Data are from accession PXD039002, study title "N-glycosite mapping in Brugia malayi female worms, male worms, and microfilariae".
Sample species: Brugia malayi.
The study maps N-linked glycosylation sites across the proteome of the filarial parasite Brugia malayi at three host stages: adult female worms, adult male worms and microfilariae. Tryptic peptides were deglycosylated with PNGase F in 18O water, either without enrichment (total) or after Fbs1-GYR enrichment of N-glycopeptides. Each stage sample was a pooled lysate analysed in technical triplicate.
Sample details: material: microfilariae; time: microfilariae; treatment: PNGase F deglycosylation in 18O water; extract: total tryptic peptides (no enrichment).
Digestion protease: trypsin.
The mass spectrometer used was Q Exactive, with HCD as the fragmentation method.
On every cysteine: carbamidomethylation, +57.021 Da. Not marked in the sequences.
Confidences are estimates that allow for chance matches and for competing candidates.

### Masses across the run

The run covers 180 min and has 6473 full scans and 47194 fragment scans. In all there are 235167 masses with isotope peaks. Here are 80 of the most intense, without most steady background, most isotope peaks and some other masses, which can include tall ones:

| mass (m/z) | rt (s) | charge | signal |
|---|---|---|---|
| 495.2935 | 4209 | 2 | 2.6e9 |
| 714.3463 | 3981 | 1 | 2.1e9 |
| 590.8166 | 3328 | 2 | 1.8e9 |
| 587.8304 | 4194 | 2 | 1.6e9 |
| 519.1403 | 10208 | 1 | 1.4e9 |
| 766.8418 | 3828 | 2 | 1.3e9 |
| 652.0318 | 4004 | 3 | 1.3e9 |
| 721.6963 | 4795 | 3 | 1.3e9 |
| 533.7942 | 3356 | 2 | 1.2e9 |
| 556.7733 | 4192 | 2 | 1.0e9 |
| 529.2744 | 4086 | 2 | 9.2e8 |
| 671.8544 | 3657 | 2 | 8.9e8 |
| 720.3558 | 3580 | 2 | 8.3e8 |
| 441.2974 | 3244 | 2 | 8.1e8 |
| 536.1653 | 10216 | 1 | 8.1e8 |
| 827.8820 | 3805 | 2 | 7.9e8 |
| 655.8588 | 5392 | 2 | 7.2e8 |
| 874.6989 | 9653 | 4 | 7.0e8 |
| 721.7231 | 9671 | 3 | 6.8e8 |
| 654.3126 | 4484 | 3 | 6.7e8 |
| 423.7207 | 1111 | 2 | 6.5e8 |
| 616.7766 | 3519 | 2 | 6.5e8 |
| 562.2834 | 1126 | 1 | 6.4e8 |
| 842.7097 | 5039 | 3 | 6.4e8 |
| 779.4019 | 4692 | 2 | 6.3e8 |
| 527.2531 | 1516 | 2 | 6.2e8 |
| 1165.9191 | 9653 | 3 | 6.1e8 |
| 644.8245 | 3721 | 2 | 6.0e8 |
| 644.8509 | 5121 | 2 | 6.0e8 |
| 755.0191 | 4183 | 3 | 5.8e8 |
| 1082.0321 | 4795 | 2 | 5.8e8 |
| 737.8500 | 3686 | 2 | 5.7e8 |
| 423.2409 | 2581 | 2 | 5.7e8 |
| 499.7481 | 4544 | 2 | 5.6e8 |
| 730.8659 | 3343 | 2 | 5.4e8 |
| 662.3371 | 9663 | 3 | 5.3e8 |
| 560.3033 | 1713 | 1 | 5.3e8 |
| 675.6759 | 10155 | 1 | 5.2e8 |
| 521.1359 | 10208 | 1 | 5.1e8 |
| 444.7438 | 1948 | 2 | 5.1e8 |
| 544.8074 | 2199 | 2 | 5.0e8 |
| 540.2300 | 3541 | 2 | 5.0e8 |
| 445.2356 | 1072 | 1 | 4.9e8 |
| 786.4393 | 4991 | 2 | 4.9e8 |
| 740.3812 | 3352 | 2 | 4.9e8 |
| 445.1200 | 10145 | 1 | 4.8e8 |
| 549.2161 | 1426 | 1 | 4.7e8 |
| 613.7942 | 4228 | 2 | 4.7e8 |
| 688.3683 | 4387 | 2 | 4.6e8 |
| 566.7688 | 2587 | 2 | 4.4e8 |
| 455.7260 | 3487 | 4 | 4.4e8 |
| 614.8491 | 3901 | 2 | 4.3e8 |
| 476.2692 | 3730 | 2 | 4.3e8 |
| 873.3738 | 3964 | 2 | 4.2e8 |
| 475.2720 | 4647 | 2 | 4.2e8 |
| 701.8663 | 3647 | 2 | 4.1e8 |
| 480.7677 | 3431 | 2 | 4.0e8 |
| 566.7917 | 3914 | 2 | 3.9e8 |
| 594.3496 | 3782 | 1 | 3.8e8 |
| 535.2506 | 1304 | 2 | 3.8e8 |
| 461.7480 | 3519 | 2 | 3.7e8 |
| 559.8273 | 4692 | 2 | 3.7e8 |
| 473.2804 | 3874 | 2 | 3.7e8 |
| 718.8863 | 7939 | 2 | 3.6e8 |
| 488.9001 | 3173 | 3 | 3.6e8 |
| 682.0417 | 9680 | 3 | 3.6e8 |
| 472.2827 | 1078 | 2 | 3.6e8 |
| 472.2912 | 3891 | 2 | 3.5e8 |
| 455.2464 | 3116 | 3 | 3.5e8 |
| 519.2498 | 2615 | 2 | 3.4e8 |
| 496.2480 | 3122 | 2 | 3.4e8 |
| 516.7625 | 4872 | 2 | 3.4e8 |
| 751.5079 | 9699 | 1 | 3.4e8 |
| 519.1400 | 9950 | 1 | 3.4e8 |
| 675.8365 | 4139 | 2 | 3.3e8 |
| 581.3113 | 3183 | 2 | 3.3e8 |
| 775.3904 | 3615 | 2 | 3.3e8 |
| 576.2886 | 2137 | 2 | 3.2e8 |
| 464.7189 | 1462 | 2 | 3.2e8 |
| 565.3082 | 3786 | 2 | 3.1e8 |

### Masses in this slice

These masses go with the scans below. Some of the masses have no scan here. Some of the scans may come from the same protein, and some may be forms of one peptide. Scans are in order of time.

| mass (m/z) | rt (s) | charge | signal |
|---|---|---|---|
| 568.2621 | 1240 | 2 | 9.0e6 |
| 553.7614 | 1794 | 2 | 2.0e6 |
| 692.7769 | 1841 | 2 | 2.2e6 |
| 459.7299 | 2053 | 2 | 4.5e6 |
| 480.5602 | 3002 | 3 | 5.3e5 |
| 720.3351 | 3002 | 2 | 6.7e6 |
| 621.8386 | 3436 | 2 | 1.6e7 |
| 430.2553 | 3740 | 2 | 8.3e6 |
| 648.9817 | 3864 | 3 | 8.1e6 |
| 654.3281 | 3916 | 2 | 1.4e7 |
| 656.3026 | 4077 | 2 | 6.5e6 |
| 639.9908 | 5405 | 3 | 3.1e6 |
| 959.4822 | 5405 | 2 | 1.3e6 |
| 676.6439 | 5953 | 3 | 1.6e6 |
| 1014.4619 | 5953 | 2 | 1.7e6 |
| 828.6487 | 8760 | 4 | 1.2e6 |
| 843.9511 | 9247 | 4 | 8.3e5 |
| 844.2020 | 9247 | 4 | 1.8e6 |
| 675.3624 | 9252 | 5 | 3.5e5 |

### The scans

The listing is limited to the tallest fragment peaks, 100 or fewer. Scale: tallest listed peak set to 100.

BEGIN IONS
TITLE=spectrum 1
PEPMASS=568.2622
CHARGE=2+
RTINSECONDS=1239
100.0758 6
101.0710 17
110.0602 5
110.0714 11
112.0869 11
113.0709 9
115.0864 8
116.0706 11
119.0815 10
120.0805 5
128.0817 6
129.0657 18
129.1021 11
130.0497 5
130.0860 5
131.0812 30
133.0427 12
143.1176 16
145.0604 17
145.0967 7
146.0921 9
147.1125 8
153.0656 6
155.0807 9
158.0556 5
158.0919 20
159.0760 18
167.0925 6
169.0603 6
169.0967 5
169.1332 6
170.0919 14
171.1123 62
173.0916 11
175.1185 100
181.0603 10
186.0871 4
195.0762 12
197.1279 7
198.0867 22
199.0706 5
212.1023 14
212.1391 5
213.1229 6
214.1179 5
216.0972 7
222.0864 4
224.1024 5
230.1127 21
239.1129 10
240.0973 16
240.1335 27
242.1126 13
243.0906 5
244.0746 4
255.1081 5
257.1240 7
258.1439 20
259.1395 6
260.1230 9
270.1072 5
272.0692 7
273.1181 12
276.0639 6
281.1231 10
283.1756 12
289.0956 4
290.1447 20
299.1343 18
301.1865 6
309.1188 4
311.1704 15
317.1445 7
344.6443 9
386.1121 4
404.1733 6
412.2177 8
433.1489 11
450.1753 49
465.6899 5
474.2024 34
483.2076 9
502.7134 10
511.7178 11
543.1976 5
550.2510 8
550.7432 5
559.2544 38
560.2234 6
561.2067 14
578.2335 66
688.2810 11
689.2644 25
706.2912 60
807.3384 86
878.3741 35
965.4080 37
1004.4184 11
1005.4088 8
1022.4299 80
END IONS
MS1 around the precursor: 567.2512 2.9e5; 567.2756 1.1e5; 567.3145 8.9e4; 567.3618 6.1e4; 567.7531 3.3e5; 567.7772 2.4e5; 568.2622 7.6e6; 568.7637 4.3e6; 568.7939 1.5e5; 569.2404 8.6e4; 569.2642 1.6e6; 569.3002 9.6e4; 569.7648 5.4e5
Identified fragments: y_1 (175.1185), y_2 (290.1447), y_3 (450.1753), y_4 (578.2335), y_5 (706.2912), y_6 (807.3384), y_6++ (404.1733), y_7 (878.3741), y_8 (965.4080), y_8++ (483.2076), y_9 (1022.4299), y_9++ (511.7178), b_2 (171.1123), b_3 (258.1439), y_1-NH3 (158.0919), y_2-NH3 (273.1181), y_3-NH3 (433.1489), y_4-H2O (560.2234), y_4-NH3 (561.2067), y_5-H2O (688.2810), y_5-NH3 (689.2644), y_5-H2O++ (344.6443), y_8-H2O++ (474.2024), y_9-H2O (1004.4184), y_9-NH3 (1005.4088), y_9-H2O++ (502.7134), b_3-H2O (240.1335), b_4-H2O (311.1704), b_5-H2O (412.2177), a_2 (143.1176), p-H2O++ (559.2544), internal-SA-CO (131.0812), internal-GS (145.0604), internal-AT-CO (145.0967), internal-AT-H2O (155.0807), internal-SA (159.0760), internal-AT (173.0916), internal-GSA-H2O (198.0867), internal-TQ-H2O (212.1023), internal-GSA (216.0972), internal-TQ (230.1127), internal-SAT-H2O (242.1126), internal-QQ (257.1240), internal-SAT (260.1230), internal-CD (276.0639), internal-QC (289.0956), internal-GSAT (317.1445), Q immonium (101.0710), R-NH3 immonium (112.0869), C(cam) immonium (133.0427)
Candidates, best first:
  IGSATQQCDR - 99%

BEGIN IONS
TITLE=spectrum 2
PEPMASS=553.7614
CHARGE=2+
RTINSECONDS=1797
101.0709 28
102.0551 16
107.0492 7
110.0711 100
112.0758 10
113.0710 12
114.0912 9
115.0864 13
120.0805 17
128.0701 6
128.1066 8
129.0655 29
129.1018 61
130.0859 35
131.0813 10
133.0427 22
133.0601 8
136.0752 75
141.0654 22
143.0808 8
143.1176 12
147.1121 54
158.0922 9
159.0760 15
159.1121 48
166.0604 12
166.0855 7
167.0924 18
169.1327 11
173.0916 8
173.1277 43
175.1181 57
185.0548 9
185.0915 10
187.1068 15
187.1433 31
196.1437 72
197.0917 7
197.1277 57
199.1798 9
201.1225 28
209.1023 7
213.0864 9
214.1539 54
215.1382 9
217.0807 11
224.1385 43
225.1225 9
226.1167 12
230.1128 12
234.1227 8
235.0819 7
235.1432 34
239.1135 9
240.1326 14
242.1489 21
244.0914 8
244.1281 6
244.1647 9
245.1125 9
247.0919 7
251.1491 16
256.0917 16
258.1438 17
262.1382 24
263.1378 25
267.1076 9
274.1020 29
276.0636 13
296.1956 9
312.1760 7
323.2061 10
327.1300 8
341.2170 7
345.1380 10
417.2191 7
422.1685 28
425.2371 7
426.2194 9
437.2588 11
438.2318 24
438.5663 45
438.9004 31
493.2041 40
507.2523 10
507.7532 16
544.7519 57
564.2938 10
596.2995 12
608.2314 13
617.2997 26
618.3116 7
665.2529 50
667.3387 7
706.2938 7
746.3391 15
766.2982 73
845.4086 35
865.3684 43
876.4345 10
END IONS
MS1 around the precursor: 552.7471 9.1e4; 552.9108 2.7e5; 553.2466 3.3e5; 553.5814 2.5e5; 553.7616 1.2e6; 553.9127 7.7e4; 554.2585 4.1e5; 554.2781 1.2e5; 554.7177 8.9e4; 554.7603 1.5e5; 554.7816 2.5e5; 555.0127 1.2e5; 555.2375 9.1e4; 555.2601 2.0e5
Identified fragments: y_1 (147.1121), y_2 (262.1382), y_3 (422.1685), y_4 (493.2041), y_5 (608.2314), y_6 (665.2529), y_7 (766.2982), y_8 (865.3684), b_2 (242.1489), b_3 (341.2170), y_1-H2O (129.1018), y_1-NH3 (130.0859), y_2-H2O (244.1281), y_2-NH3 (245.1125), b_2-H2O (224.1385), b_2-NH3 (225.1225), b_3-H2O (323.2061), b_4-NH3 (425.2371), b_6-H2O (596.2995), b_7-H2O (667.3387), a_1 (101.0709), a_2 (214.1539), p-H2O++ (544.7519), internal-VTG-H2O (240.1326), internal-GDA (244.0914), internal-TGD-H2O (256.0917), internal-VTG (258.1438), internal-TGD (274.1020), internal-TGDA (345.1380), C(cam) immonium (133.0427)
Candidates, best first:
  QLVTGDACDK - 99%

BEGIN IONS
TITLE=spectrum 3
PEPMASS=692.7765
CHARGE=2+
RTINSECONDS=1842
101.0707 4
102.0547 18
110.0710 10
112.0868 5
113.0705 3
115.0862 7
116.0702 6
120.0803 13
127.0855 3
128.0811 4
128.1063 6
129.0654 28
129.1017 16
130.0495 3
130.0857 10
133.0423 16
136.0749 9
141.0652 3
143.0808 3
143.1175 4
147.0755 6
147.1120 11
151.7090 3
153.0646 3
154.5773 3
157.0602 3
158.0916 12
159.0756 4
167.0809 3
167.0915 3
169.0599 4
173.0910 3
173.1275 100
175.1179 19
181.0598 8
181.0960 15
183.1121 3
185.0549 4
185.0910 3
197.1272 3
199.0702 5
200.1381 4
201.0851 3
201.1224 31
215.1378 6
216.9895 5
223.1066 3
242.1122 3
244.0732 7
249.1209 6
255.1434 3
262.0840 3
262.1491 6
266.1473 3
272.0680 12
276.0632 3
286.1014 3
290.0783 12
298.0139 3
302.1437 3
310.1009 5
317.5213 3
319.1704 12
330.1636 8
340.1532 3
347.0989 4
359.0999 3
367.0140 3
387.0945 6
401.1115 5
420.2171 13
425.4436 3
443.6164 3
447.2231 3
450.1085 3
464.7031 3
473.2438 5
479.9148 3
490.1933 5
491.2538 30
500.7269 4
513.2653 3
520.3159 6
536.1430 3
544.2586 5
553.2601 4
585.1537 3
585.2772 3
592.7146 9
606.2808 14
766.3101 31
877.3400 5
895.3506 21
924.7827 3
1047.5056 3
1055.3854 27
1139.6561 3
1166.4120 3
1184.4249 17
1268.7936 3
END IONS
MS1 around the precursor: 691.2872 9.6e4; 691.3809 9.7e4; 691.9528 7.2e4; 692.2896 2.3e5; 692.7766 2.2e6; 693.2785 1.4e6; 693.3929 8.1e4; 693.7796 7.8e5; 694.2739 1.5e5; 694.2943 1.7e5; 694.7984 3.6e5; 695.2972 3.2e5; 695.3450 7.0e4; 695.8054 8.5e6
Identified fragments: y_1 (175.1179), y_2 (262.1491), y_3 (319.1704), y_4 (420.2171), y_5 (491.2538), y_6 (606.2808), y_7 (766.3101), y_8 (895.3506), y_9 (1055.3854), y_10 (1184.4249), y_10++ (592.7146), b_2 (201.1224), b_3 (330.1636), b_4 (490.1933), y_1-NH3 (158.0916), y_3-NH3 (302.1437), y_5-H2O (473.2438), y_8-H2O (877.3400), y_10-H2O (1166.4120), b_2-H2O (183.1121), a_2 (173.1275), internal-TG-H2O (141.0652), internal-TG (159.0756), internal-AT (173.0910), internal-EC-CO (262.0840), internal-EC-H2O (272.0680), internal-CD (276.0632), internal-EC (290.0783), internal-CDA (347.0989), internal-CEC (450.1085), E immonium (102.0547), R-NH3 immonium (112.0868), C(cam) immonium (133.0423)
Candidates, best first:
  SLECECDATGSR - 99%

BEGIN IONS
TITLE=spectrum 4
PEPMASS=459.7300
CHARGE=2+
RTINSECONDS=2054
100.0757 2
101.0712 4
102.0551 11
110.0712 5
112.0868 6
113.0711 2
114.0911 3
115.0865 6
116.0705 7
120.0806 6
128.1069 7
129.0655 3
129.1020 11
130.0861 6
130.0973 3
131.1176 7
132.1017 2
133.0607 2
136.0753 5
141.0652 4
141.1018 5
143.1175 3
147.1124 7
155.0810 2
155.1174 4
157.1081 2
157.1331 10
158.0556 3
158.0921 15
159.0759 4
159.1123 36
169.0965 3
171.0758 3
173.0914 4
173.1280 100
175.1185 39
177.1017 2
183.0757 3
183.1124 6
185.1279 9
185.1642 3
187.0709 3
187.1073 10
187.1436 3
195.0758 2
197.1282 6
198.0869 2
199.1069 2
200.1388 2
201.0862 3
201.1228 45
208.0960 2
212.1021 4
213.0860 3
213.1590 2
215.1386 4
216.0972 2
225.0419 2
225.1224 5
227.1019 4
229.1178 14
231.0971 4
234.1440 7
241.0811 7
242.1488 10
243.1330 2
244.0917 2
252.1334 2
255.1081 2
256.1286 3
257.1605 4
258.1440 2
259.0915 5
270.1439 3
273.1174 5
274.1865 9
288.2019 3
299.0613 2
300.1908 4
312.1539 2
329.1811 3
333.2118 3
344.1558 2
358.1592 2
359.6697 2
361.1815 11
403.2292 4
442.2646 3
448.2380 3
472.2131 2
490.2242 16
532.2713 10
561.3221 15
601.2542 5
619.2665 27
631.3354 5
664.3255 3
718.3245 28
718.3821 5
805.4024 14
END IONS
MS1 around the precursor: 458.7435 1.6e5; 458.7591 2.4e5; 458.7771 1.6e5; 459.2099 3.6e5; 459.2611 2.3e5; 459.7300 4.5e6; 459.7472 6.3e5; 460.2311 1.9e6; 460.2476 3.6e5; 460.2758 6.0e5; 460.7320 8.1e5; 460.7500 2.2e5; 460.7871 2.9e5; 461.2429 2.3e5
Identified fragments: y_1 (175.1185), y_3 (361.1815), y_4 (490.2242), y_5 (619.2665), y_6++ (359.6697), b_2 (201.1228), b_3 (300.1908), y_1-H2O (157.1081), y_1-NH3 (158.0921), y_2-NH3 (273.1174), y_3-NH3 (344.1558), y_4-H2O (472.2131), y_5-H2O (601.2542), b_2-H2O (183.1124), a_2 (173.1280), internal-AD-CO (159.0759), internal-EA-CO (173.0914), internal-EA-H2O (183.0757), internal-LV-CO (185.1642), internal-AD (187.0709), internal-EA (201.0862), internal-LV (213.1590), internal-VE (229.1178), internal-EE-CO (231.0971), internal-EE-H2O (241.0811), internal-EE (259.0915), internal-VEE (358.1592), E immonium (102.0551), R-NH3 immonium (112.0868)
Candidates, best first:
  SLVEEADR - 95%

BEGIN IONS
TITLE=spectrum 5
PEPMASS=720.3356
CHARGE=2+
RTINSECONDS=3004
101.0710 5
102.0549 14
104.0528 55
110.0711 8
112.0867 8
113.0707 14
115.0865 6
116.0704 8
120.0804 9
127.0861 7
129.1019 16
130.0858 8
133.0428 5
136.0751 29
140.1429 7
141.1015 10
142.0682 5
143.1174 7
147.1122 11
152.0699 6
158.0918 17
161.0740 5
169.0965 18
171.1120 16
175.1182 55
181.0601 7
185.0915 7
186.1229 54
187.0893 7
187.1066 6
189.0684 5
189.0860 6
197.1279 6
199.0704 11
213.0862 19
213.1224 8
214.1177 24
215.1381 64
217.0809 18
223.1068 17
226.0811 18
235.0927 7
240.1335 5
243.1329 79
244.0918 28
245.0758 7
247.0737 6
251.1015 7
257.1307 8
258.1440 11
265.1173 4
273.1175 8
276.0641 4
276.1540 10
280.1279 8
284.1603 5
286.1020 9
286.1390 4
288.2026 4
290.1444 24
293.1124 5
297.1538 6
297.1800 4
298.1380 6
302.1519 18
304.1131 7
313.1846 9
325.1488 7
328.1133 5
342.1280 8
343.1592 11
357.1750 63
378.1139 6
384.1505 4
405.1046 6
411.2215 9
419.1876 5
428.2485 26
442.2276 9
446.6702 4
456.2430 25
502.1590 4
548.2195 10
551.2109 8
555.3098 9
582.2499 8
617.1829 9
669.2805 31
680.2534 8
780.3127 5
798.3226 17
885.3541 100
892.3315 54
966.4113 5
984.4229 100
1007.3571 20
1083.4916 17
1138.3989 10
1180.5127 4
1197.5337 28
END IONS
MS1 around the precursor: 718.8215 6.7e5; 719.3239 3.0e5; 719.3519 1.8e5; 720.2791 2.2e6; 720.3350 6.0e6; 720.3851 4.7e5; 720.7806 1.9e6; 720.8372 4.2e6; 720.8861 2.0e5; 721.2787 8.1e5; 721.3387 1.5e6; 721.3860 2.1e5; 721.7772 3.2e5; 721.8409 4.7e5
Identified fragments: y_1 (175.1182), y_2 (290.1444), y_3 (419.1876), y_4 (582.2499), y_5 (669.2805), y_6 (798.3226), y_7 (885.3541), y_8 (984.4229), y_9 (1083.4916), y_10 (1197.5337), b_2 (243.1329), b_3 (357.1750), b_4 (456.2430), b_5 (555.3098), y_1-NH3 (158.0918), y_2-NH3 (273.1175), y_6-H2O (780.3127), y_8-H2O (966.4113), y_10-NH3 (1180.5127), a_2 (215.1381), a_4 (428.2485), internal-VS-H2O (169.0965), internal-NV-CO (186.1229), internal-VS (187.1066), internal-SE-CO (189.0860), internal-SE-H2O (199.0704), internal-NV (214.1177), internal-SE (217.0809), internal-SY-CO (223.1068), internal-EN-H2O (226.0811), internal-EN (244.0918), internal-ED (245.0758), internal-SY (251.1015), internal-YE-CO (265.1173), internal-SES-H2O (286.1020), internal-YE (293.1124), internal-SES (304.1131), internal-NVV (313.1846), internal-ENV-H2O (325.1488), internal-ENV (343.1592), internal-ENVV (442.2276), E immonium (102.0549), R-NH3 immonium (112.0867), Y immonium (136.0751)
Candidates, best first:
  IENVVSESYEDR - 99%

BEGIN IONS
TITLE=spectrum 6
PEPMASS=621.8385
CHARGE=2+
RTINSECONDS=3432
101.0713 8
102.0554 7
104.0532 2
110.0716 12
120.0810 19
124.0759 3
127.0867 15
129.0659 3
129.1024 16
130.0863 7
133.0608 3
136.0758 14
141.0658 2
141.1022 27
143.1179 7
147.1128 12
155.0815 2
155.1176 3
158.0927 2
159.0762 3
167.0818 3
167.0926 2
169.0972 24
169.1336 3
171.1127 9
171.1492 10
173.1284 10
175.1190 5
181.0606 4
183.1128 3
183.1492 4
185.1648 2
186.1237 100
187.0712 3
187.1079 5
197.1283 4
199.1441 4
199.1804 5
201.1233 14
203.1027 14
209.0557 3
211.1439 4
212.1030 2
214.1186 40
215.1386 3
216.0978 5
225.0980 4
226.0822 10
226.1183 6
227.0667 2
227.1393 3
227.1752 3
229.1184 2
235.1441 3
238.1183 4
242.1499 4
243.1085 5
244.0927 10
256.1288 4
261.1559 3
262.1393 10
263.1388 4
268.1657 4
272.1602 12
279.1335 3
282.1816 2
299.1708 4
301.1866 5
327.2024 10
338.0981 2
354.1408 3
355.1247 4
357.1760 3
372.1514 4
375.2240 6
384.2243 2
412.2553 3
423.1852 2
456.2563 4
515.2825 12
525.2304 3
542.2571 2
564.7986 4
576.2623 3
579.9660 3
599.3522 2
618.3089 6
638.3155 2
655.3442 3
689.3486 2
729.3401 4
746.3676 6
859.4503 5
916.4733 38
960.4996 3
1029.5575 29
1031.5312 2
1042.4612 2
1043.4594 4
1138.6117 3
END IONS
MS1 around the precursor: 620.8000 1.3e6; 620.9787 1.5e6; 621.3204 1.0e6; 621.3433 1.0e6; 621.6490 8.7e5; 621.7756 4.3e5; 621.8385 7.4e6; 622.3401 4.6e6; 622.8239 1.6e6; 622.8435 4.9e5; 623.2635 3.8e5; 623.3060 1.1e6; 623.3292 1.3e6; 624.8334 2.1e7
Identified fragments: y_1 (147.1128), y_2 (262.1393), y_3 (375.2240), y_5 (618.3089), y_6 (746.3676), y_7 (859.4503), y_8 (916.4733), y_9 (1029.5575), y_9++ (515.2825), b_2 (214.1186), b_3 (327.2024), b_4 (384.2243), y_1-H2O (129.1024), y_1-NH3 (130.0863), y_6-NH3 (729.3401), a_2 (186.1237), internal-GLQ (299.1708), internal-QNE-H2O (354.1408), internal-NEI (357.1760), internal-QNE (372.1514), internal-IGLQ (412.2553), Q immonium (101.0713), E immonium (102.0554)
Candidates, best first:
  NVIGLQNEIDK - 99%

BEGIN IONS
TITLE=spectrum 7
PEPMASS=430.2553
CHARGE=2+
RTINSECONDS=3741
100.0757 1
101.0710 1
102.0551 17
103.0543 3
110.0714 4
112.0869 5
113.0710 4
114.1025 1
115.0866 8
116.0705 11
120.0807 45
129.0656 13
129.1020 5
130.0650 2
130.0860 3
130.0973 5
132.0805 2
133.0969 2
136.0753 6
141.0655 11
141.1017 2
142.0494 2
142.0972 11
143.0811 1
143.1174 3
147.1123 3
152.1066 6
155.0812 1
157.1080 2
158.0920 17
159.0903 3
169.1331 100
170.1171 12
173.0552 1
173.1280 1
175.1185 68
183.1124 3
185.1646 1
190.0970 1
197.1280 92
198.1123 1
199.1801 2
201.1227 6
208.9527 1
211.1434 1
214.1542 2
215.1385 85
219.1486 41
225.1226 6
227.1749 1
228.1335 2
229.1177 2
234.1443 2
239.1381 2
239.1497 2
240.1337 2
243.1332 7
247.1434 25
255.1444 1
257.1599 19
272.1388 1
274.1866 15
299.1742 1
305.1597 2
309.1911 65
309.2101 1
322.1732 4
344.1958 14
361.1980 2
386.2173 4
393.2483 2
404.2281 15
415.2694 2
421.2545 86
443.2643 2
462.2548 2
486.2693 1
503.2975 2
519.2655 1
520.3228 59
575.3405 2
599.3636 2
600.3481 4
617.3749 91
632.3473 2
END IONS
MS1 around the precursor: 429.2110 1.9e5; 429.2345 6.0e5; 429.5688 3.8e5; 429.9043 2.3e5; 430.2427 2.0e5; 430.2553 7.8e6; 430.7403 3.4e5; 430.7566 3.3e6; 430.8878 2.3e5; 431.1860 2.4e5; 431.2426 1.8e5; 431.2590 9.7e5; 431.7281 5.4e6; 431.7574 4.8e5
Identified fragments: y_1 (175.1185), y_2 (274.1866), y_3 (421.2545), y_4 (520.3228), y_5 (617.3749), y_5++ (309.1911), b_2 (243.1332), y_1-H2O (157.1080), y_1-NH3 (158.0920), y_2-NH3 (257.1599), y_3-NH3 (404.2281), y_4-NH3 (503.2975), y_5-NH3 (600.3481), b_2-H2O (225.1226), b_3-H2O (322.1732), a_1 (102.0551), a_2 (215.1385), internal-PV-CO (169.1331), internal-PV (197.1280), internal-LP (211.1434), internal-VF-CO (219.1486), internal-VF (247.1434), internal-PVF (344.1958), internal-PVFV (443.2643), R-NH3 immonium (112.0869), F immonium (120.0807)
Candidates, best first:
  ELPVFVR - 95%

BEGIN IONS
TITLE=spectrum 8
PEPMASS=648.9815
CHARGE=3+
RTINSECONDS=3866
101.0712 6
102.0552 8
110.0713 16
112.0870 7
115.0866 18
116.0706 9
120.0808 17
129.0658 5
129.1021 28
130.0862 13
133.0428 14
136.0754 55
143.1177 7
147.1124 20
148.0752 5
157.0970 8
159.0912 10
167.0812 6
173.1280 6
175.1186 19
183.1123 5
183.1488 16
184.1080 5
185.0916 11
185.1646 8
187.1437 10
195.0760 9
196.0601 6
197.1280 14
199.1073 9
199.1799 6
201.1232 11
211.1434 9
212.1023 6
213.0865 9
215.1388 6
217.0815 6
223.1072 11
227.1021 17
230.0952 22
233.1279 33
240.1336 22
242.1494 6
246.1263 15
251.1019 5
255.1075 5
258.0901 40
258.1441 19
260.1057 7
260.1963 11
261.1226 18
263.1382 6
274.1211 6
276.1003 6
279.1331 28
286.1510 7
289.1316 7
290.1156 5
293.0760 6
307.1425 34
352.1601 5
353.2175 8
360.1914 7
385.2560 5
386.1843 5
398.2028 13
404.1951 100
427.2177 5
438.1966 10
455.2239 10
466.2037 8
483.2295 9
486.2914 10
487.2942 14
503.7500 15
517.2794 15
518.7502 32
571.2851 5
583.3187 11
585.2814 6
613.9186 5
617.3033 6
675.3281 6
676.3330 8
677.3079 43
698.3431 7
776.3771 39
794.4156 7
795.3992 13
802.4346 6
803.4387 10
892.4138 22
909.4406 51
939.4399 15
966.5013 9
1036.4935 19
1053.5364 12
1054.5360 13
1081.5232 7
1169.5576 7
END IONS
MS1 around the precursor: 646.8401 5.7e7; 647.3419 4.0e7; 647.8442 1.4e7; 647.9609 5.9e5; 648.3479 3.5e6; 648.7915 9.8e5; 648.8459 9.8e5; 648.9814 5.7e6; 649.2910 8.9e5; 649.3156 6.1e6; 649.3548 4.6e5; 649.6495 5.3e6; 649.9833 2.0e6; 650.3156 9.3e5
Identified fragments: y_1 (147.1124), y_2 (307.1425), y_3 (404.1951), y_4 (517.2794), y_5 (677.3079), y_6 (776.3771), y_7 (939.4399), y_8 (1036.4935), y_8++ (518.7502), b_2 (212.1023), b_4 (483.2295), b_7 (794.4156), b_8 (909.4406), b_8++ (455.2239), b_9++ (503.7500), b_10 (1169.5576), b_10++ (585.2814), y_1-H2O (129.1021), y_1-NH3 (130.0862), y_2-H2O (289.1316), y_2-NH3 (290.1156), y_3-H2O (386.1843), b_2-NH3 (195.0760), b_4-NH3 (466.2037), b_6-NH3 (676.3330), b_8-NH3 (892.4138), a_2 (184.1080), internal-PI-CO (183.1488), internal-PD-CO (185.0916), internal-IT-CO (187.1437), internal-IT-H2O (197.1280), internal-PI (211.1434), internal-PD (213.0865), internal-IT (215.1388), internal-TD (217.0815), internal-PC-CO (230.0952), internal-PY-CO (233.1279), internal-CL-CO (246.1263), internal-PC (258.0901), internal-VC (260.1057), internal-PY (261.1226), internal-YV (263.1382), internal-CL (274.1211), internal-PYV (360.1914), internal-PITD (427.2177), R-NH3 immonium (112.0870), C(cam) immonium (133.0428), Y immonium (136.0754)
Candidates, best first:
  NPDRPITDPYVCLPCK - 99%

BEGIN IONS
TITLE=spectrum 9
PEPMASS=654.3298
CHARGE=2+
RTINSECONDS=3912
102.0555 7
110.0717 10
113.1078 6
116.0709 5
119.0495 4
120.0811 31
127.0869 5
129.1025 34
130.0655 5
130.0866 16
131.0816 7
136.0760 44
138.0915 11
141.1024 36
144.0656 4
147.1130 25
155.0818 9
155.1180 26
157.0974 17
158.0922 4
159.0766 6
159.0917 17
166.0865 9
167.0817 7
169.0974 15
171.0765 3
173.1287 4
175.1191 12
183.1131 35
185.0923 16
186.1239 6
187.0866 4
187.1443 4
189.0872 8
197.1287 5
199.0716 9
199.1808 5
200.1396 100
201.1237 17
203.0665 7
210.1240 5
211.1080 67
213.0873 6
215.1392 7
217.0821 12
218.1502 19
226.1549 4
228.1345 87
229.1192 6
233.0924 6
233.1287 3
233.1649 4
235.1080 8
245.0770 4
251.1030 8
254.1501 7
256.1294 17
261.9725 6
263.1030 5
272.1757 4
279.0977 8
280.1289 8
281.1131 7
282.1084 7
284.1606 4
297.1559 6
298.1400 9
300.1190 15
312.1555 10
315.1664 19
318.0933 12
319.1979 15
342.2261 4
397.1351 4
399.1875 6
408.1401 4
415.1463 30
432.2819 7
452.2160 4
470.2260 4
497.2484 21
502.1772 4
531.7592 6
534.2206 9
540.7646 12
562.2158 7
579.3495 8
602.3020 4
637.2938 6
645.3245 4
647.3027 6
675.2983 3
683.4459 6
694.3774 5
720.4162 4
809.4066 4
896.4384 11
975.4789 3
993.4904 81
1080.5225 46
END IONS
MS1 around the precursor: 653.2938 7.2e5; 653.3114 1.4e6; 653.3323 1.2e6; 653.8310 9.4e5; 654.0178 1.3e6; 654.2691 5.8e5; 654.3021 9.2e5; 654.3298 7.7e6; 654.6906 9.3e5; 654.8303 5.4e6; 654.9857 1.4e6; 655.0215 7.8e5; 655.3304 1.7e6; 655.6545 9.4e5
Identified fragments: y_1 (147.1130), y_2 (218.1502), y_3 (319.1979), y_4 (432.2819), y_5 (579.3495), y_6 (694.3774), y_7 (809.4066), y_8 (896.4384), y_9 (993.4904), y_9++ (497.2484), y_10 (1080.5225), y_10++ (540.7646), b_2 (228.1345), b_3 (315.1664), y_1-H2O (129.1025), y_1-NH3 (130.0866), y_2-NH3 (201.1237), y_9-H2O (975.4789), y_10-H2O++ (531.7592), b_2-H2O (210.1240), b_2-NH3 (211.1080), b_3-H2O (297.1559), b_3-NH3 (298.1400), a_2 (200.1396), p-H2O++ (645.3245), internal-SP-CO (157.0974), internal-SP-H2O (167.0817), internal-SP (185.0923), internal-LT-CO (187.1443), internal-LT-H2O (197.1287), internal-SD (203.0665), internal-LT (215.1392), internal-DF-CO (235.1080), internal-DF (263.1030), internal-PSD-H2O (282.1084), internal-PSD (300.1190), internal-SDD (318.0933), internal-PSDD (415.1463), internal-PSDDF (562.2158), internal-PSDDFL (675.2983), F immonium (120.0811)
Candidates, best first:
  NLSPSDDFLTAK - 99%

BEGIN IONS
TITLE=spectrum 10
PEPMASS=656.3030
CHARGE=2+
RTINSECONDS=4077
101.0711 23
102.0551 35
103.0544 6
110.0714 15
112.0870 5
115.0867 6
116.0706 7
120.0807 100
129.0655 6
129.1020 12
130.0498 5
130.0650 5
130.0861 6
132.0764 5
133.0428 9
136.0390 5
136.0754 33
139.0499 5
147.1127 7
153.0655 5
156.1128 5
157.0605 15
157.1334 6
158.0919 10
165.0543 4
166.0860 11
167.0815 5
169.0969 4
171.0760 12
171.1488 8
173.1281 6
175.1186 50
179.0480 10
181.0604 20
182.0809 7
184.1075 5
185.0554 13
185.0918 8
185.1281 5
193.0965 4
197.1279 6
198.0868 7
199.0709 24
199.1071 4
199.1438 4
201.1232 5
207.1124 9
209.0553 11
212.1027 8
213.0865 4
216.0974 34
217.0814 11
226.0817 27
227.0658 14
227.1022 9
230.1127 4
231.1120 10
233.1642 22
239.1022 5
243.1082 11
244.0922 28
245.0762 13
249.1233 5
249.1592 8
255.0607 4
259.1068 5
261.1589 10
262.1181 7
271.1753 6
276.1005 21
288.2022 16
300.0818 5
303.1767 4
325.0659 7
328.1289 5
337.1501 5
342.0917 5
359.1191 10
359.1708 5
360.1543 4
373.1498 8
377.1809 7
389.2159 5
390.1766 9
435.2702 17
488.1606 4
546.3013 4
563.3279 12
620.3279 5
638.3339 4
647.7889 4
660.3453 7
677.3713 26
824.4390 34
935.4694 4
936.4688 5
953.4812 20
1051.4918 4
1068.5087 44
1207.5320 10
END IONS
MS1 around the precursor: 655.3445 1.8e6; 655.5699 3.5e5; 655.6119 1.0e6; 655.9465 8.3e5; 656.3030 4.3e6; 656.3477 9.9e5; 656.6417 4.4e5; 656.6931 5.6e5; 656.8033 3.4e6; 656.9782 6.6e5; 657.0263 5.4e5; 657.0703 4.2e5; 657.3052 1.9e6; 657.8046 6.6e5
Identified fragments: y_1 (175.1186), y_2 (288.2022), y_3 (435.2702), y_4 (563.3279), y_5 (677.3713), y_6 (824.4390), y_7 (953.4812), y_8 (1068.5087), b_2 (244.0922), b_3 (359.1191), b_4 (488.1606), y_1-NH3 (158.0919), y_2-NH3 (271.1753), y_4-NH3 (546.3013), y_5-NH3 (660.3453), y_7-H2O (935.4694), b_2-H2O (226.0817), b_2-NH3 (227.0658), b_3-NH3 (342.0917), a_2 (216.0974), p-NH3++ (647.7889), internal-ED-CO (217.0814), internal-FI-CO (233.1642), internal-NQ (243.1082), internal-ED (245.0762), internal-FI (261.1589), internal-FN (262.1181), internal-QFI (389.2159), internal-FNQ (390.1766), Q immonium (101.0711), E immonium (102.0551), R-NH3 immonium (112.0870), F immonium (120.0807)
Candidates, best first:
  NEDEFNQFIR - 99%

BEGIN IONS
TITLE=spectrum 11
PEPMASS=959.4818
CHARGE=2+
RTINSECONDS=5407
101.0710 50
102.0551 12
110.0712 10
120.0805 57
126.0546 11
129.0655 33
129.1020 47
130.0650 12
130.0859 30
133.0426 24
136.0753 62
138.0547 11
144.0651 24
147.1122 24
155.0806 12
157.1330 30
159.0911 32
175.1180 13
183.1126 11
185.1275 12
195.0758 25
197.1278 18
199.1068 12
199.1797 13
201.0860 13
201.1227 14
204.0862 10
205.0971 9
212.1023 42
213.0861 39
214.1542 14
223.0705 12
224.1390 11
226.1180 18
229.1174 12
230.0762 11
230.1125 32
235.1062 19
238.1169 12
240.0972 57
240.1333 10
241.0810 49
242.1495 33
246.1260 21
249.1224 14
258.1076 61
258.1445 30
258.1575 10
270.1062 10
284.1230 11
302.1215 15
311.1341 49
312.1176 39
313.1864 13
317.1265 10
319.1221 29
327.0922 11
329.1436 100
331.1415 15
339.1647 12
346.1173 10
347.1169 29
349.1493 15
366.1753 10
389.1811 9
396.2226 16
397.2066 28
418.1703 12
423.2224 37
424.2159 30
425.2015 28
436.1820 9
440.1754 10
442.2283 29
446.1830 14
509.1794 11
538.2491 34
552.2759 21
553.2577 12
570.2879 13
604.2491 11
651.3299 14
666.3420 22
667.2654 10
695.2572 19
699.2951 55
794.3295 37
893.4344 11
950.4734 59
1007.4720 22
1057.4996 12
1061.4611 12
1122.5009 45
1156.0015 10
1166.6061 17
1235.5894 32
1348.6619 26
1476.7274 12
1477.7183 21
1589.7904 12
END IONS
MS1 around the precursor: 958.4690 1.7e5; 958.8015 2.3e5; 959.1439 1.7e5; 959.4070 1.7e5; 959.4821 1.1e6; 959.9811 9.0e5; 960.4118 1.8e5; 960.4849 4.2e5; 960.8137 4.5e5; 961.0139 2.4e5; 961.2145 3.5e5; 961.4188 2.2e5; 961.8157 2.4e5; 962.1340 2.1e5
Identified fragments: y_1 (147.1122), y_3 (423.2224), y_4 (538.2491), y_5 (651.3299), y_7 (893.4344), y_8 (1007.4720), y_9 (1122.5009), y_10 (1235.5894), y_11 (1348.6619), y_12 (1476.7274), b_2 (258.1076), b_3 (329.1436), b_4 (442.2283), b_5 (570.2879), y_1-H2O (129.1020), y_1-NH3 (130.0859), y_2-H2O (258.1445), b_2-H2O (240.0972), b_2-NH3 (241.0810), b_3-H2O (311.1341), b_3-NH3 (312.1176), b_4-H2O (424.2159), b_4-NH3 (425.2015), b_5-H2O (552.2759), b_5-NH3 (553.2577), b_6-NH3 (666.3420), b_13-H2O (1477.7183), a_1 (101.0710), a_2 (230.1125), p-H2O++ (950.4734), internal-AI-CO (157.1330), internal-AI (185.1275), internal-EA (201.0860), internal-LD-CO (201.1227), internal-IQ-CO (214.1542), internal-LD (229.1174), internal-DN (230.0762), internal-IQ (242.1495), internal-AIQ (313.1864), E immonium (102.0551), F immonium (120.0805)
Candidates, best first:
  QEAIQLLDNNQLDFEK - 99%

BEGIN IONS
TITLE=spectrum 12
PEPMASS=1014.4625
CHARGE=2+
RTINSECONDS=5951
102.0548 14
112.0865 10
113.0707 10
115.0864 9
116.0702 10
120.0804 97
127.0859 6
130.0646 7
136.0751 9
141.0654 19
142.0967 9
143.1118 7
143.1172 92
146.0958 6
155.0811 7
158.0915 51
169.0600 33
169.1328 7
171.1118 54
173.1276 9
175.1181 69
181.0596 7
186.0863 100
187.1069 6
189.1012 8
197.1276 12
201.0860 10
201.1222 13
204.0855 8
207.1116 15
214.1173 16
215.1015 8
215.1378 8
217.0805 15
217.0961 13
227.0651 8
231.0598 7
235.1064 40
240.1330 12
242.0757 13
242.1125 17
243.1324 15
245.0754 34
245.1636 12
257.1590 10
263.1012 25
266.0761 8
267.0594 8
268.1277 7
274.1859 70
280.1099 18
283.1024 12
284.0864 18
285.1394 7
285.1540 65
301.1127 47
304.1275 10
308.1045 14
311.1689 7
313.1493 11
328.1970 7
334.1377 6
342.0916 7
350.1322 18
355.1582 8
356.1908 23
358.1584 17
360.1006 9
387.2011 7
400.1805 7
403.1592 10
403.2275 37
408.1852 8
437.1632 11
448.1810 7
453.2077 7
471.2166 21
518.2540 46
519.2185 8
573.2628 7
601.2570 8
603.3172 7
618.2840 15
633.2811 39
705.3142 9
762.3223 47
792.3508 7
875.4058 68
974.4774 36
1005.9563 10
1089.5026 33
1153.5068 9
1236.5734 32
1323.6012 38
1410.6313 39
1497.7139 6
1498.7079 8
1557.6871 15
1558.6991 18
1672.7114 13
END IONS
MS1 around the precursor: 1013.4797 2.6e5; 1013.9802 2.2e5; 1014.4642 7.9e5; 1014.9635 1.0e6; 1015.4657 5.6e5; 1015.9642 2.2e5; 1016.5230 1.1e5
Identified fragments: y_1 (175.1181), y_2 (274.1859), y_3 (403.2275), y_4 (518.2540), y_5 (633.2811), y_6 (762.3223), y_7 (875.4058), y_8 (974.4774), y_9 (1089.5026), y_10 (1236.5734), y_11 (1323.6012), y_12 (1410.6313), y_13 (1557.6871), y_14 (1672.7114), b_2 (171.1118), b_3 (285.1540), b_4 (356.1908), b_5 (471.2166), b_6 (618.2840), b_7 (705.3142), b_8 (792.3508), b_11 (1153.5068), y_1-NH3 (158.0915), b_3-NH3 (268.1277), b_5-H2O (453.2077), b_6-NH3 (601.2570), a_2 (143.1172), a_3 (257.1590), a_4 (328.1970), internal-NA (186.0863), internal-DV-CO (187.1069), internal-FS-CO (207.1116), internal-VN (214.1173), internal-DV (215.1015), internal-LE-CO (215.1378), internal-ED-CO (217.0805), internal-FS-H2O (217.0961), internal-ED-H2O (227.0651), internal-DD (231.0598), internal-FS (235.1064), internal-LE (243.1324), internal-ED (245.0754), internal-DF (263.1012), internal-NAD (301.1127), internal-ADF (334.1377), internal-EDD-H2O (342.0916), internal-DFS (350.1322), internal-LED (358.1584), internal-EDD (360.1006), internal-VNAD (400.1805), internal-DFSS (437.1632), internal-NADF (448.1810), E immonium (102.0548), R-NH3 immonium (112.0865), F immonium (120.0804), y_13 isotope (1558.6991)
Candidates, best first:
  AVNADFSSFDVLEDDEVR - 99%

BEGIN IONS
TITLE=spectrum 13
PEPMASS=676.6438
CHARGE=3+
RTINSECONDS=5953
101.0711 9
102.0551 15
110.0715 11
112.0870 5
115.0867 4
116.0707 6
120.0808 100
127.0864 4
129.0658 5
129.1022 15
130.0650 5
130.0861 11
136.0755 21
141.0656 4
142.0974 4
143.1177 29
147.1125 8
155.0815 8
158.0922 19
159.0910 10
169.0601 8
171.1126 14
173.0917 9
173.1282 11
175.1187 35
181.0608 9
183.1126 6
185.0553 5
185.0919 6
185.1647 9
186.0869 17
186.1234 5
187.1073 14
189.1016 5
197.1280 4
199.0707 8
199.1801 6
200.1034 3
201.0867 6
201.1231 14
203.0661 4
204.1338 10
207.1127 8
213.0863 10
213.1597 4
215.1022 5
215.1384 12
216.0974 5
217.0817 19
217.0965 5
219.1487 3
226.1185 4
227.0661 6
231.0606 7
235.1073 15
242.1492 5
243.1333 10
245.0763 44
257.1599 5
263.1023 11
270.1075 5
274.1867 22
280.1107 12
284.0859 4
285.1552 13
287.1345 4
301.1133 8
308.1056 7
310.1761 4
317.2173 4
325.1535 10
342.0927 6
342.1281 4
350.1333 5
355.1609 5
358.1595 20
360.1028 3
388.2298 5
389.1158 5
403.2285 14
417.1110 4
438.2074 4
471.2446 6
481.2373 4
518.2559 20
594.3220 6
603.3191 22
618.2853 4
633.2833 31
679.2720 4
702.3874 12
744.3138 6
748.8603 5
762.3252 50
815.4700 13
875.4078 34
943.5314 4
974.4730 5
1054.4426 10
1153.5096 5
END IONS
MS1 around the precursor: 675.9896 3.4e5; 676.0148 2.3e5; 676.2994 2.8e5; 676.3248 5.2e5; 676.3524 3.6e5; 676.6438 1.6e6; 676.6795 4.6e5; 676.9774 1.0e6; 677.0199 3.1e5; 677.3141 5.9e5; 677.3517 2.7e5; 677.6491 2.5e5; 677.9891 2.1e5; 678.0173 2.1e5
Same neutral mass as scan 12, in a different charge state and at about the same time. Recurring here: that scan's y_1, y_2, y_3, y_4, y_5, y_6, y_7 and y_8.
Identified fragments: y_1 (175.1187), y_2 (274.1867), y_3 (403.2285), y_4 (518.2559), y_5 (633.2833), y_6 (762.3252), y_7 (875.4078), y_7++ (438.2074), y_8 (974.4730), b_2 (171.1126), b_3 (285.1552), b_6 (618.2853), b_10 (1054.4426), b_11 (1153.5096), y_1-NH3 (158.0922), y_6-H2O (744.3138), a_2 (143.1177), a_3 (257.1599), internal-NAD (301.1133), internal-EDD-H2O (342.0927), internal-DFS (350.1333), internal-LED (358.1595), internal-EDD (360.1028), E immonium (102.0551), R-NH3 immonium (112.0870), F immonium (120.0808)
Candidates, best first:
  AVNADFSSFDVLEDDEVR - 99%

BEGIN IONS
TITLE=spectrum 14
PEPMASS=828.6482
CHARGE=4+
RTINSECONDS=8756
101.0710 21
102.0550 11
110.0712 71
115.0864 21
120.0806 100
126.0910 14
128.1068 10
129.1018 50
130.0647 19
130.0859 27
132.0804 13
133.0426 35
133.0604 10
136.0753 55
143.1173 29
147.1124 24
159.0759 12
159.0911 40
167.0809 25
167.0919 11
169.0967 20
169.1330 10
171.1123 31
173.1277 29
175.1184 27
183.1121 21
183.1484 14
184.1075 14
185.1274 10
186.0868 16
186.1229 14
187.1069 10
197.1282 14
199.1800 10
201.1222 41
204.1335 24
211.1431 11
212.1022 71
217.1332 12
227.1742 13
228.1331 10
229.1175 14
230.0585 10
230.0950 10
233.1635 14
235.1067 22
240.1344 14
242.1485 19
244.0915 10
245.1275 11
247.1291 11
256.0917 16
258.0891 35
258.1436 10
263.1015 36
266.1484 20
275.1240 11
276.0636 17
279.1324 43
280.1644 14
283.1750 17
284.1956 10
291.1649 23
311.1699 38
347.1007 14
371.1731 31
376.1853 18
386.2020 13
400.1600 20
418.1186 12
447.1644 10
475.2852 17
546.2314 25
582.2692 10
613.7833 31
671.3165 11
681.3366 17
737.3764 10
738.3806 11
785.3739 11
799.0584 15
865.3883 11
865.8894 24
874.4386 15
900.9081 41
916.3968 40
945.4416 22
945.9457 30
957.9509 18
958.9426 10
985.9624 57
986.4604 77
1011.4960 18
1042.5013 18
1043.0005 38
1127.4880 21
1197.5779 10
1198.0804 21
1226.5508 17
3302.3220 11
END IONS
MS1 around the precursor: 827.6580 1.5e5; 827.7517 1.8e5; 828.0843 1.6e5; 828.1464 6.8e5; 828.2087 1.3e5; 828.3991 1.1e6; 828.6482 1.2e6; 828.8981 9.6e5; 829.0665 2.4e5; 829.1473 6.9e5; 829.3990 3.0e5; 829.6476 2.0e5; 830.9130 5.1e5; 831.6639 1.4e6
Identified fragments: y_1 (147.1124), y_2 (204.1335), y_3 (291.1649), y_5 (475.2852), y_7 (737.3764), y_8 (874.4386), y_9 (1011.4960), y_12++ (671.3165), y_14++ (785.3739), y_15++ (865.3883), y_16++ (900.9081), y_18++ (985.9624), y_19++ (1042.5013), y_22++ (1197.5779), b_2 (201.1222), b_3 (258.1436), b_4 (386.2020), b_5 (546.2314), b_8 (916.3968), b_10 (1127.4880), b_11 (1226.5508), y_1-H2O (129.1018), y_1-NH3 (130.0859), y_2-H2O (186.1229), y_2-NH3 (187.1069), b_2-H2O (183.1121), b_3-H2O (240.1344), a_2 (173.1277), internal-GIA (242.1485), internal-IGI (284.1956), internal-PNV (311.1699), internal-ACD (347.1007), internal-PCL (371.1731), internal-FDL (376.1853), internal-HFD (400.1600), internal-CPC (418.1186), internal-TGQC (447.1644), internal-PCLPN (582.2692), internal-PCLPNV (681.3366), Q immonium (101.0710), H immonium (110.0712), F immonium (120.0806), C(cam) immonium (133.0426), y_7 isotope (738.3806), y_15++ isotope (865.8894), y_18++ isotope (986.4604), y_19++ isotope (1043.0005), y_22++ isotope (1198.0804)
Candidates, best first:
  VTGQCPCLPNVIGIACDLCAVHHFDLASGK picked at isotope +2 - 99%

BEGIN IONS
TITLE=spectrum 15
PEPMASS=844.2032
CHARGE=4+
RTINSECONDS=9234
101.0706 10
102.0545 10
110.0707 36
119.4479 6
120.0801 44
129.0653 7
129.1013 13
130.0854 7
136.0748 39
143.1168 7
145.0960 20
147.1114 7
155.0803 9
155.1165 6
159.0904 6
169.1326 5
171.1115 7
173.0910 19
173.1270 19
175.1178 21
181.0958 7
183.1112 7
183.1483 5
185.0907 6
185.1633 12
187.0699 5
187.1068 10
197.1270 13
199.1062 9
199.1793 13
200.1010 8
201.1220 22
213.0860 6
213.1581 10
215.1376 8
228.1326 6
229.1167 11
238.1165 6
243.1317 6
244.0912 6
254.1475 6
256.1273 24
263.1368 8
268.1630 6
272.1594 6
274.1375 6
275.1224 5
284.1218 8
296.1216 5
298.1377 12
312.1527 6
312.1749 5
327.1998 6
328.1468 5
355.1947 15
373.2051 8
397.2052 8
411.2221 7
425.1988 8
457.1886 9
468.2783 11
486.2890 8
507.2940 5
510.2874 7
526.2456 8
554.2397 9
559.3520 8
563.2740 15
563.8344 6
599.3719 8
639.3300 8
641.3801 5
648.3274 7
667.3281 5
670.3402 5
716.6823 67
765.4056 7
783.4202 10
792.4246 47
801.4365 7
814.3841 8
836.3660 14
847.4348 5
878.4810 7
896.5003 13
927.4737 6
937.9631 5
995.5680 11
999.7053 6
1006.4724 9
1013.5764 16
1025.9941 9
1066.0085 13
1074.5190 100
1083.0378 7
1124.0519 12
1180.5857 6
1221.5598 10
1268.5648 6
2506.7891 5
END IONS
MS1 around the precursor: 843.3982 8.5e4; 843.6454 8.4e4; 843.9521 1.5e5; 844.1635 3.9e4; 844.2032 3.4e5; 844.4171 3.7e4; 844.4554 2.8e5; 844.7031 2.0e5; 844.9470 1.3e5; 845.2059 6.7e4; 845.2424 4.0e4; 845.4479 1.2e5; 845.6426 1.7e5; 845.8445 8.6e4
Identified fragments: y_1 (175.1178), y_2 (312.1749), y_4 (563.2740), y_7 (836.3660), y_9 (1006.4724), y_11 (1221.5598), y_18++ (1025.9941), y_19++ (1074.5190), y_19+++ (716.6823), y_20++ (1124.0519), y_21++ (1180.5857), b_2 (173.0910), b_3 (274.1375), b_4 (373.2051), b_5 (486.2890), b_6 (599.3719), b_8 (801.4365), b_10 (1013.5764), y_19-NH3++ (1066.0085), b_2-H2O (155.0803), b_3-H2O (256.1273), b_4-H2O (355.1947), b_5-H2O (468.2783), b_8-H2O (783.4202), b_9-H2O (896.5003), b_10-H2O (995.5680), a_2 (145.0960), internal-GI-CO (143.1168), internal-VP-CO (169.1326), internal-GI (171.1115), internal-TV-CO (173.1270), internal-PT-H2O (181.0958), internal-TV-H2O (183.1112), internal-VL-CO (185.1633), internal-AD (187.0699), internal-VP (197.1270), internal-PT (199.1062), internal-TV (201.1220), internal-VL (213.1581), internal-EL-CO (215.1376), internal-ID (229.1167), internal-EL (243.1317), internal-ATV-H2O (254.1475), internal-ATV (272.1594), internal-HH (275.1224), internal-PTE (328.1468), internal-PPTE (425.1988), internal-PTEE (457.1886), internal-PPTEE (554.2397), internal-PPTEEL (667.3281), Q immonium (101.0706), E immonium (102.0545), H immonium (110.0707), F immonium (120.0801)
Candidates, best first:
  TATVLIDSIVLVPPTEELFISQGISADNHHR picked at isotope +1 - 99%

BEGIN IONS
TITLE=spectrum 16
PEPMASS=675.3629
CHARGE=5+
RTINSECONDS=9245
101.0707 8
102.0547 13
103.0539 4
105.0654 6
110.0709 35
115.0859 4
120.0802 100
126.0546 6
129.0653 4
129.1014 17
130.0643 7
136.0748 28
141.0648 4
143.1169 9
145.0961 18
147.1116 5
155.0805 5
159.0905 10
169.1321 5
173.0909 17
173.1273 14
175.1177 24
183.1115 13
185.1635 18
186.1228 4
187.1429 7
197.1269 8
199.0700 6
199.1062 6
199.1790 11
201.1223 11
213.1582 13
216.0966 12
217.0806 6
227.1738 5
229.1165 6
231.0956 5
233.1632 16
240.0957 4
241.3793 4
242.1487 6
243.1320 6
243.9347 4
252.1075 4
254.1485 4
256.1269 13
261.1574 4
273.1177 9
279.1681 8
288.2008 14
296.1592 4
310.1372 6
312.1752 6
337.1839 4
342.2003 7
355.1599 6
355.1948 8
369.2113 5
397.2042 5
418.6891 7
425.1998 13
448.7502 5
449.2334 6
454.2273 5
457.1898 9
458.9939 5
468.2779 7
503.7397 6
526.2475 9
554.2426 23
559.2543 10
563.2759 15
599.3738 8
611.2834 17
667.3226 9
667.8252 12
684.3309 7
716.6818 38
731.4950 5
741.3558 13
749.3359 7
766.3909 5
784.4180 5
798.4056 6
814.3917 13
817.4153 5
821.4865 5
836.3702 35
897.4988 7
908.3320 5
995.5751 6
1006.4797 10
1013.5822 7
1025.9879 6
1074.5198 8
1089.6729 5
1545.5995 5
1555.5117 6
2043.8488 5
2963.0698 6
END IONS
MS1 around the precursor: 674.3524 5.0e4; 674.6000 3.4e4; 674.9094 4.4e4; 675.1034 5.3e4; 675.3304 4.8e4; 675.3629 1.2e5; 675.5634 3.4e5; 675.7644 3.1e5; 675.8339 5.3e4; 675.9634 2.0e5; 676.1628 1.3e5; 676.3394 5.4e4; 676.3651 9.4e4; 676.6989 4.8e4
Identified fragments: y_1 (175.1177), y_2 (312.1752), y_3 (449.2334), y_4 (563.2759), y_6 (749.3359), y_7 (836.3702), y_7++ (418.6891), y_9 (1006.4797), y_9++ (503.7397), y_11++ (611.2834), y_12++ (667.8252), y_13++ (741.3558), y_18++ (1025.9879), y_18+++ (684.3309), y_19++ (1074.5198), y_19+++ (716.6818), b_2 (173.0909), b_6 (599.3738), b_10 (1013.5822), y_10-NH3++ (559.2543), b_2-H2O (155.0805), b_3-H2O (256.1269), b_4-H2O (355.1948), b_5-H2O (468.2779), b_10-H2O (995.5751), a_2 (145.0961), internal-VP-CO (169.1321), internal-TV-CO (173.1273), internal-TV-H2O (183.1115), internal-VL-CO (185.1635), internal-VP (197.1269), internal-PT (199.1062), internal-LI-CO (199.1790), internal-TV (201.1223), internal-VL (213.1582), internal-SQ (216.0966), internal-LI (227.1738), internal-ID (229.1165), internal-TE (231.0956), internal-LF-CO (233.1632), internal-EL (243.1320), internal-NH (252.1075), internal-LF (261.1574), internal-SQG (273.1177), internal-PPT (296.1592), internal-LID (342.2003), internal-PPTE (425.1998), internal-PTEE (457.1898), internal-PPTEE (554.2426), internal-PPTEEL (667.3226), Q immonium (101.0707), E immonium (102.0547), H immonium (110.0709), F immonium (120.0802)
Candidates, best first:
  TATVLIDSIVLVPPTEELFISQGISADNHHR - 99%

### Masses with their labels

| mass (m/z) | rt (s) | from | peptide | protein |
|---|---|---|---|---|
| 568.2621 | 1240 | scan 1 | IGSATQQCDR | Laminin related. see also lmb- protein 1, putative (A0A8L7TC31) |
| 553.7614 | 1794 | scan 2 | QLVTGDACDK | Laminin related. see also lmb- protein 1, putative (A0A8L7TC31) |
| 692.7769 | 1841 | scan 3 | SLECECDATGSR | Laminin related. see also lmb- protein 1, putative (A0A8L7TC31) |
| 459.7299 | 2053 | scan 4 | SLVEEADR | Laminin related. see also lmb- protein 1, putative (A0A8L7TC31) |
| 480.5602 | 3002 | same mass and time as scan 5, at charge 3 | IENVVSESYEDR | Laminin related. see also lmb- protein 1, putative (A0A8L7TC31) |
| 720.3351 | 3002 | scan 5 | IENVVSESYEDR | Laminin related. see also lmb- protein 1, putative (A0A8L7TC31) |
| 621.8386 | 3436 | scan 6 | NVIGLQNEIDK | Laminin related. see also lmb- protein 1, putative (A0A8L7TC31) |
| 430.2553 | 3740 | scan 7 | ELPVFVR | Laminin related. see also lmb- protein 1, putative (A0A8L7TC31) |
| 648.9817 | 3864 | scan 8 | NPDRPITDPYVCLPCK | Laminin related. see also lmb- protein 1, putative (A0A8L7TC31) |
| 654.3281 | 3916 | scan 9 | NLSPSDDFLTAK | Laminin related. see also lmb- protein 1, putative (A0A8L7TC31) |
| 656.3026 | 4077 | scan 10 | NEDEFNQFIR | bma-glrx-3 |
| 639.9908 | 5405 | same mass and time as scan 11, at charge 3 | QEAIQLLDNNQLDFEK | Laminin related. see also lmb- protein 1, putative (A0A8L7TC31) |
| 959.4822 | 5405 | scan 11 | QEAIQLLDNNQLDFEK | Laminin related. see also lmb- protein 1, putative (A0A8L7TC31) |
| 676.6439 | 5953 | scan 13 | AVNADFSSFDVLEDDEVR | bma-glrx-3 |
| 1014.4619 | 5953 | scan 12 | AVNADFSSFDVLEDDEVR | bma-glrx-3 |
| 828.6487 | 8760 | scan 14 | VTGQCPCLPNVIGIACDLCAVHHFDLASGK picked at isotope +2 | Laminin related. see also lmb- protein 1, putative (A0A8L7TC31) |
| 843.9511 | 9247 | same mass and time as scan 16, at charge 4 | TATVLIDSIVLVPPTEELFISQGISADNHHR | Laminin related. see also lmb- protein 1, putative (A0A8L7TC31) |
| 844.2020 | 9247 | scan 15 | TATVLIDSIVLVPPTEELFISQGISADNHHR picked at isotope +1 | Laminin related. see also lmb- protein 1, putative (A0A8L7TC31) |
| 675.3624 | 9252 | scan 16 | TATVLIDSIVLVPPTEELFISQGISADNHHR | Laminin related. see also lmb- protein 1, putative (A0A8L7TC31) |

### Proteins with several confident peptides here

- Scans 1, 2, 3, 4, 5, 6, 7, 8, 9, 11, 14, 15 and 16: 12 peptides of Laminin related. see also lmb- protein 1, putative (A0A8L7TC31). These scans cover residues 100-111, 392-407, 490-499, 580-586, 653-664, 703-733, 773-784, 1053-1082, 1148-1157, 1254-1264, 1299-1306 and 1362-1377 of its 1791 residues.
- Scans 10, 12 and 13: 2 peptides of BMA-GLRX-3 (bma-glrx-3, A0A0H5S9R9). These scans cover residues 131-140 and 285-302 of its 449 residues.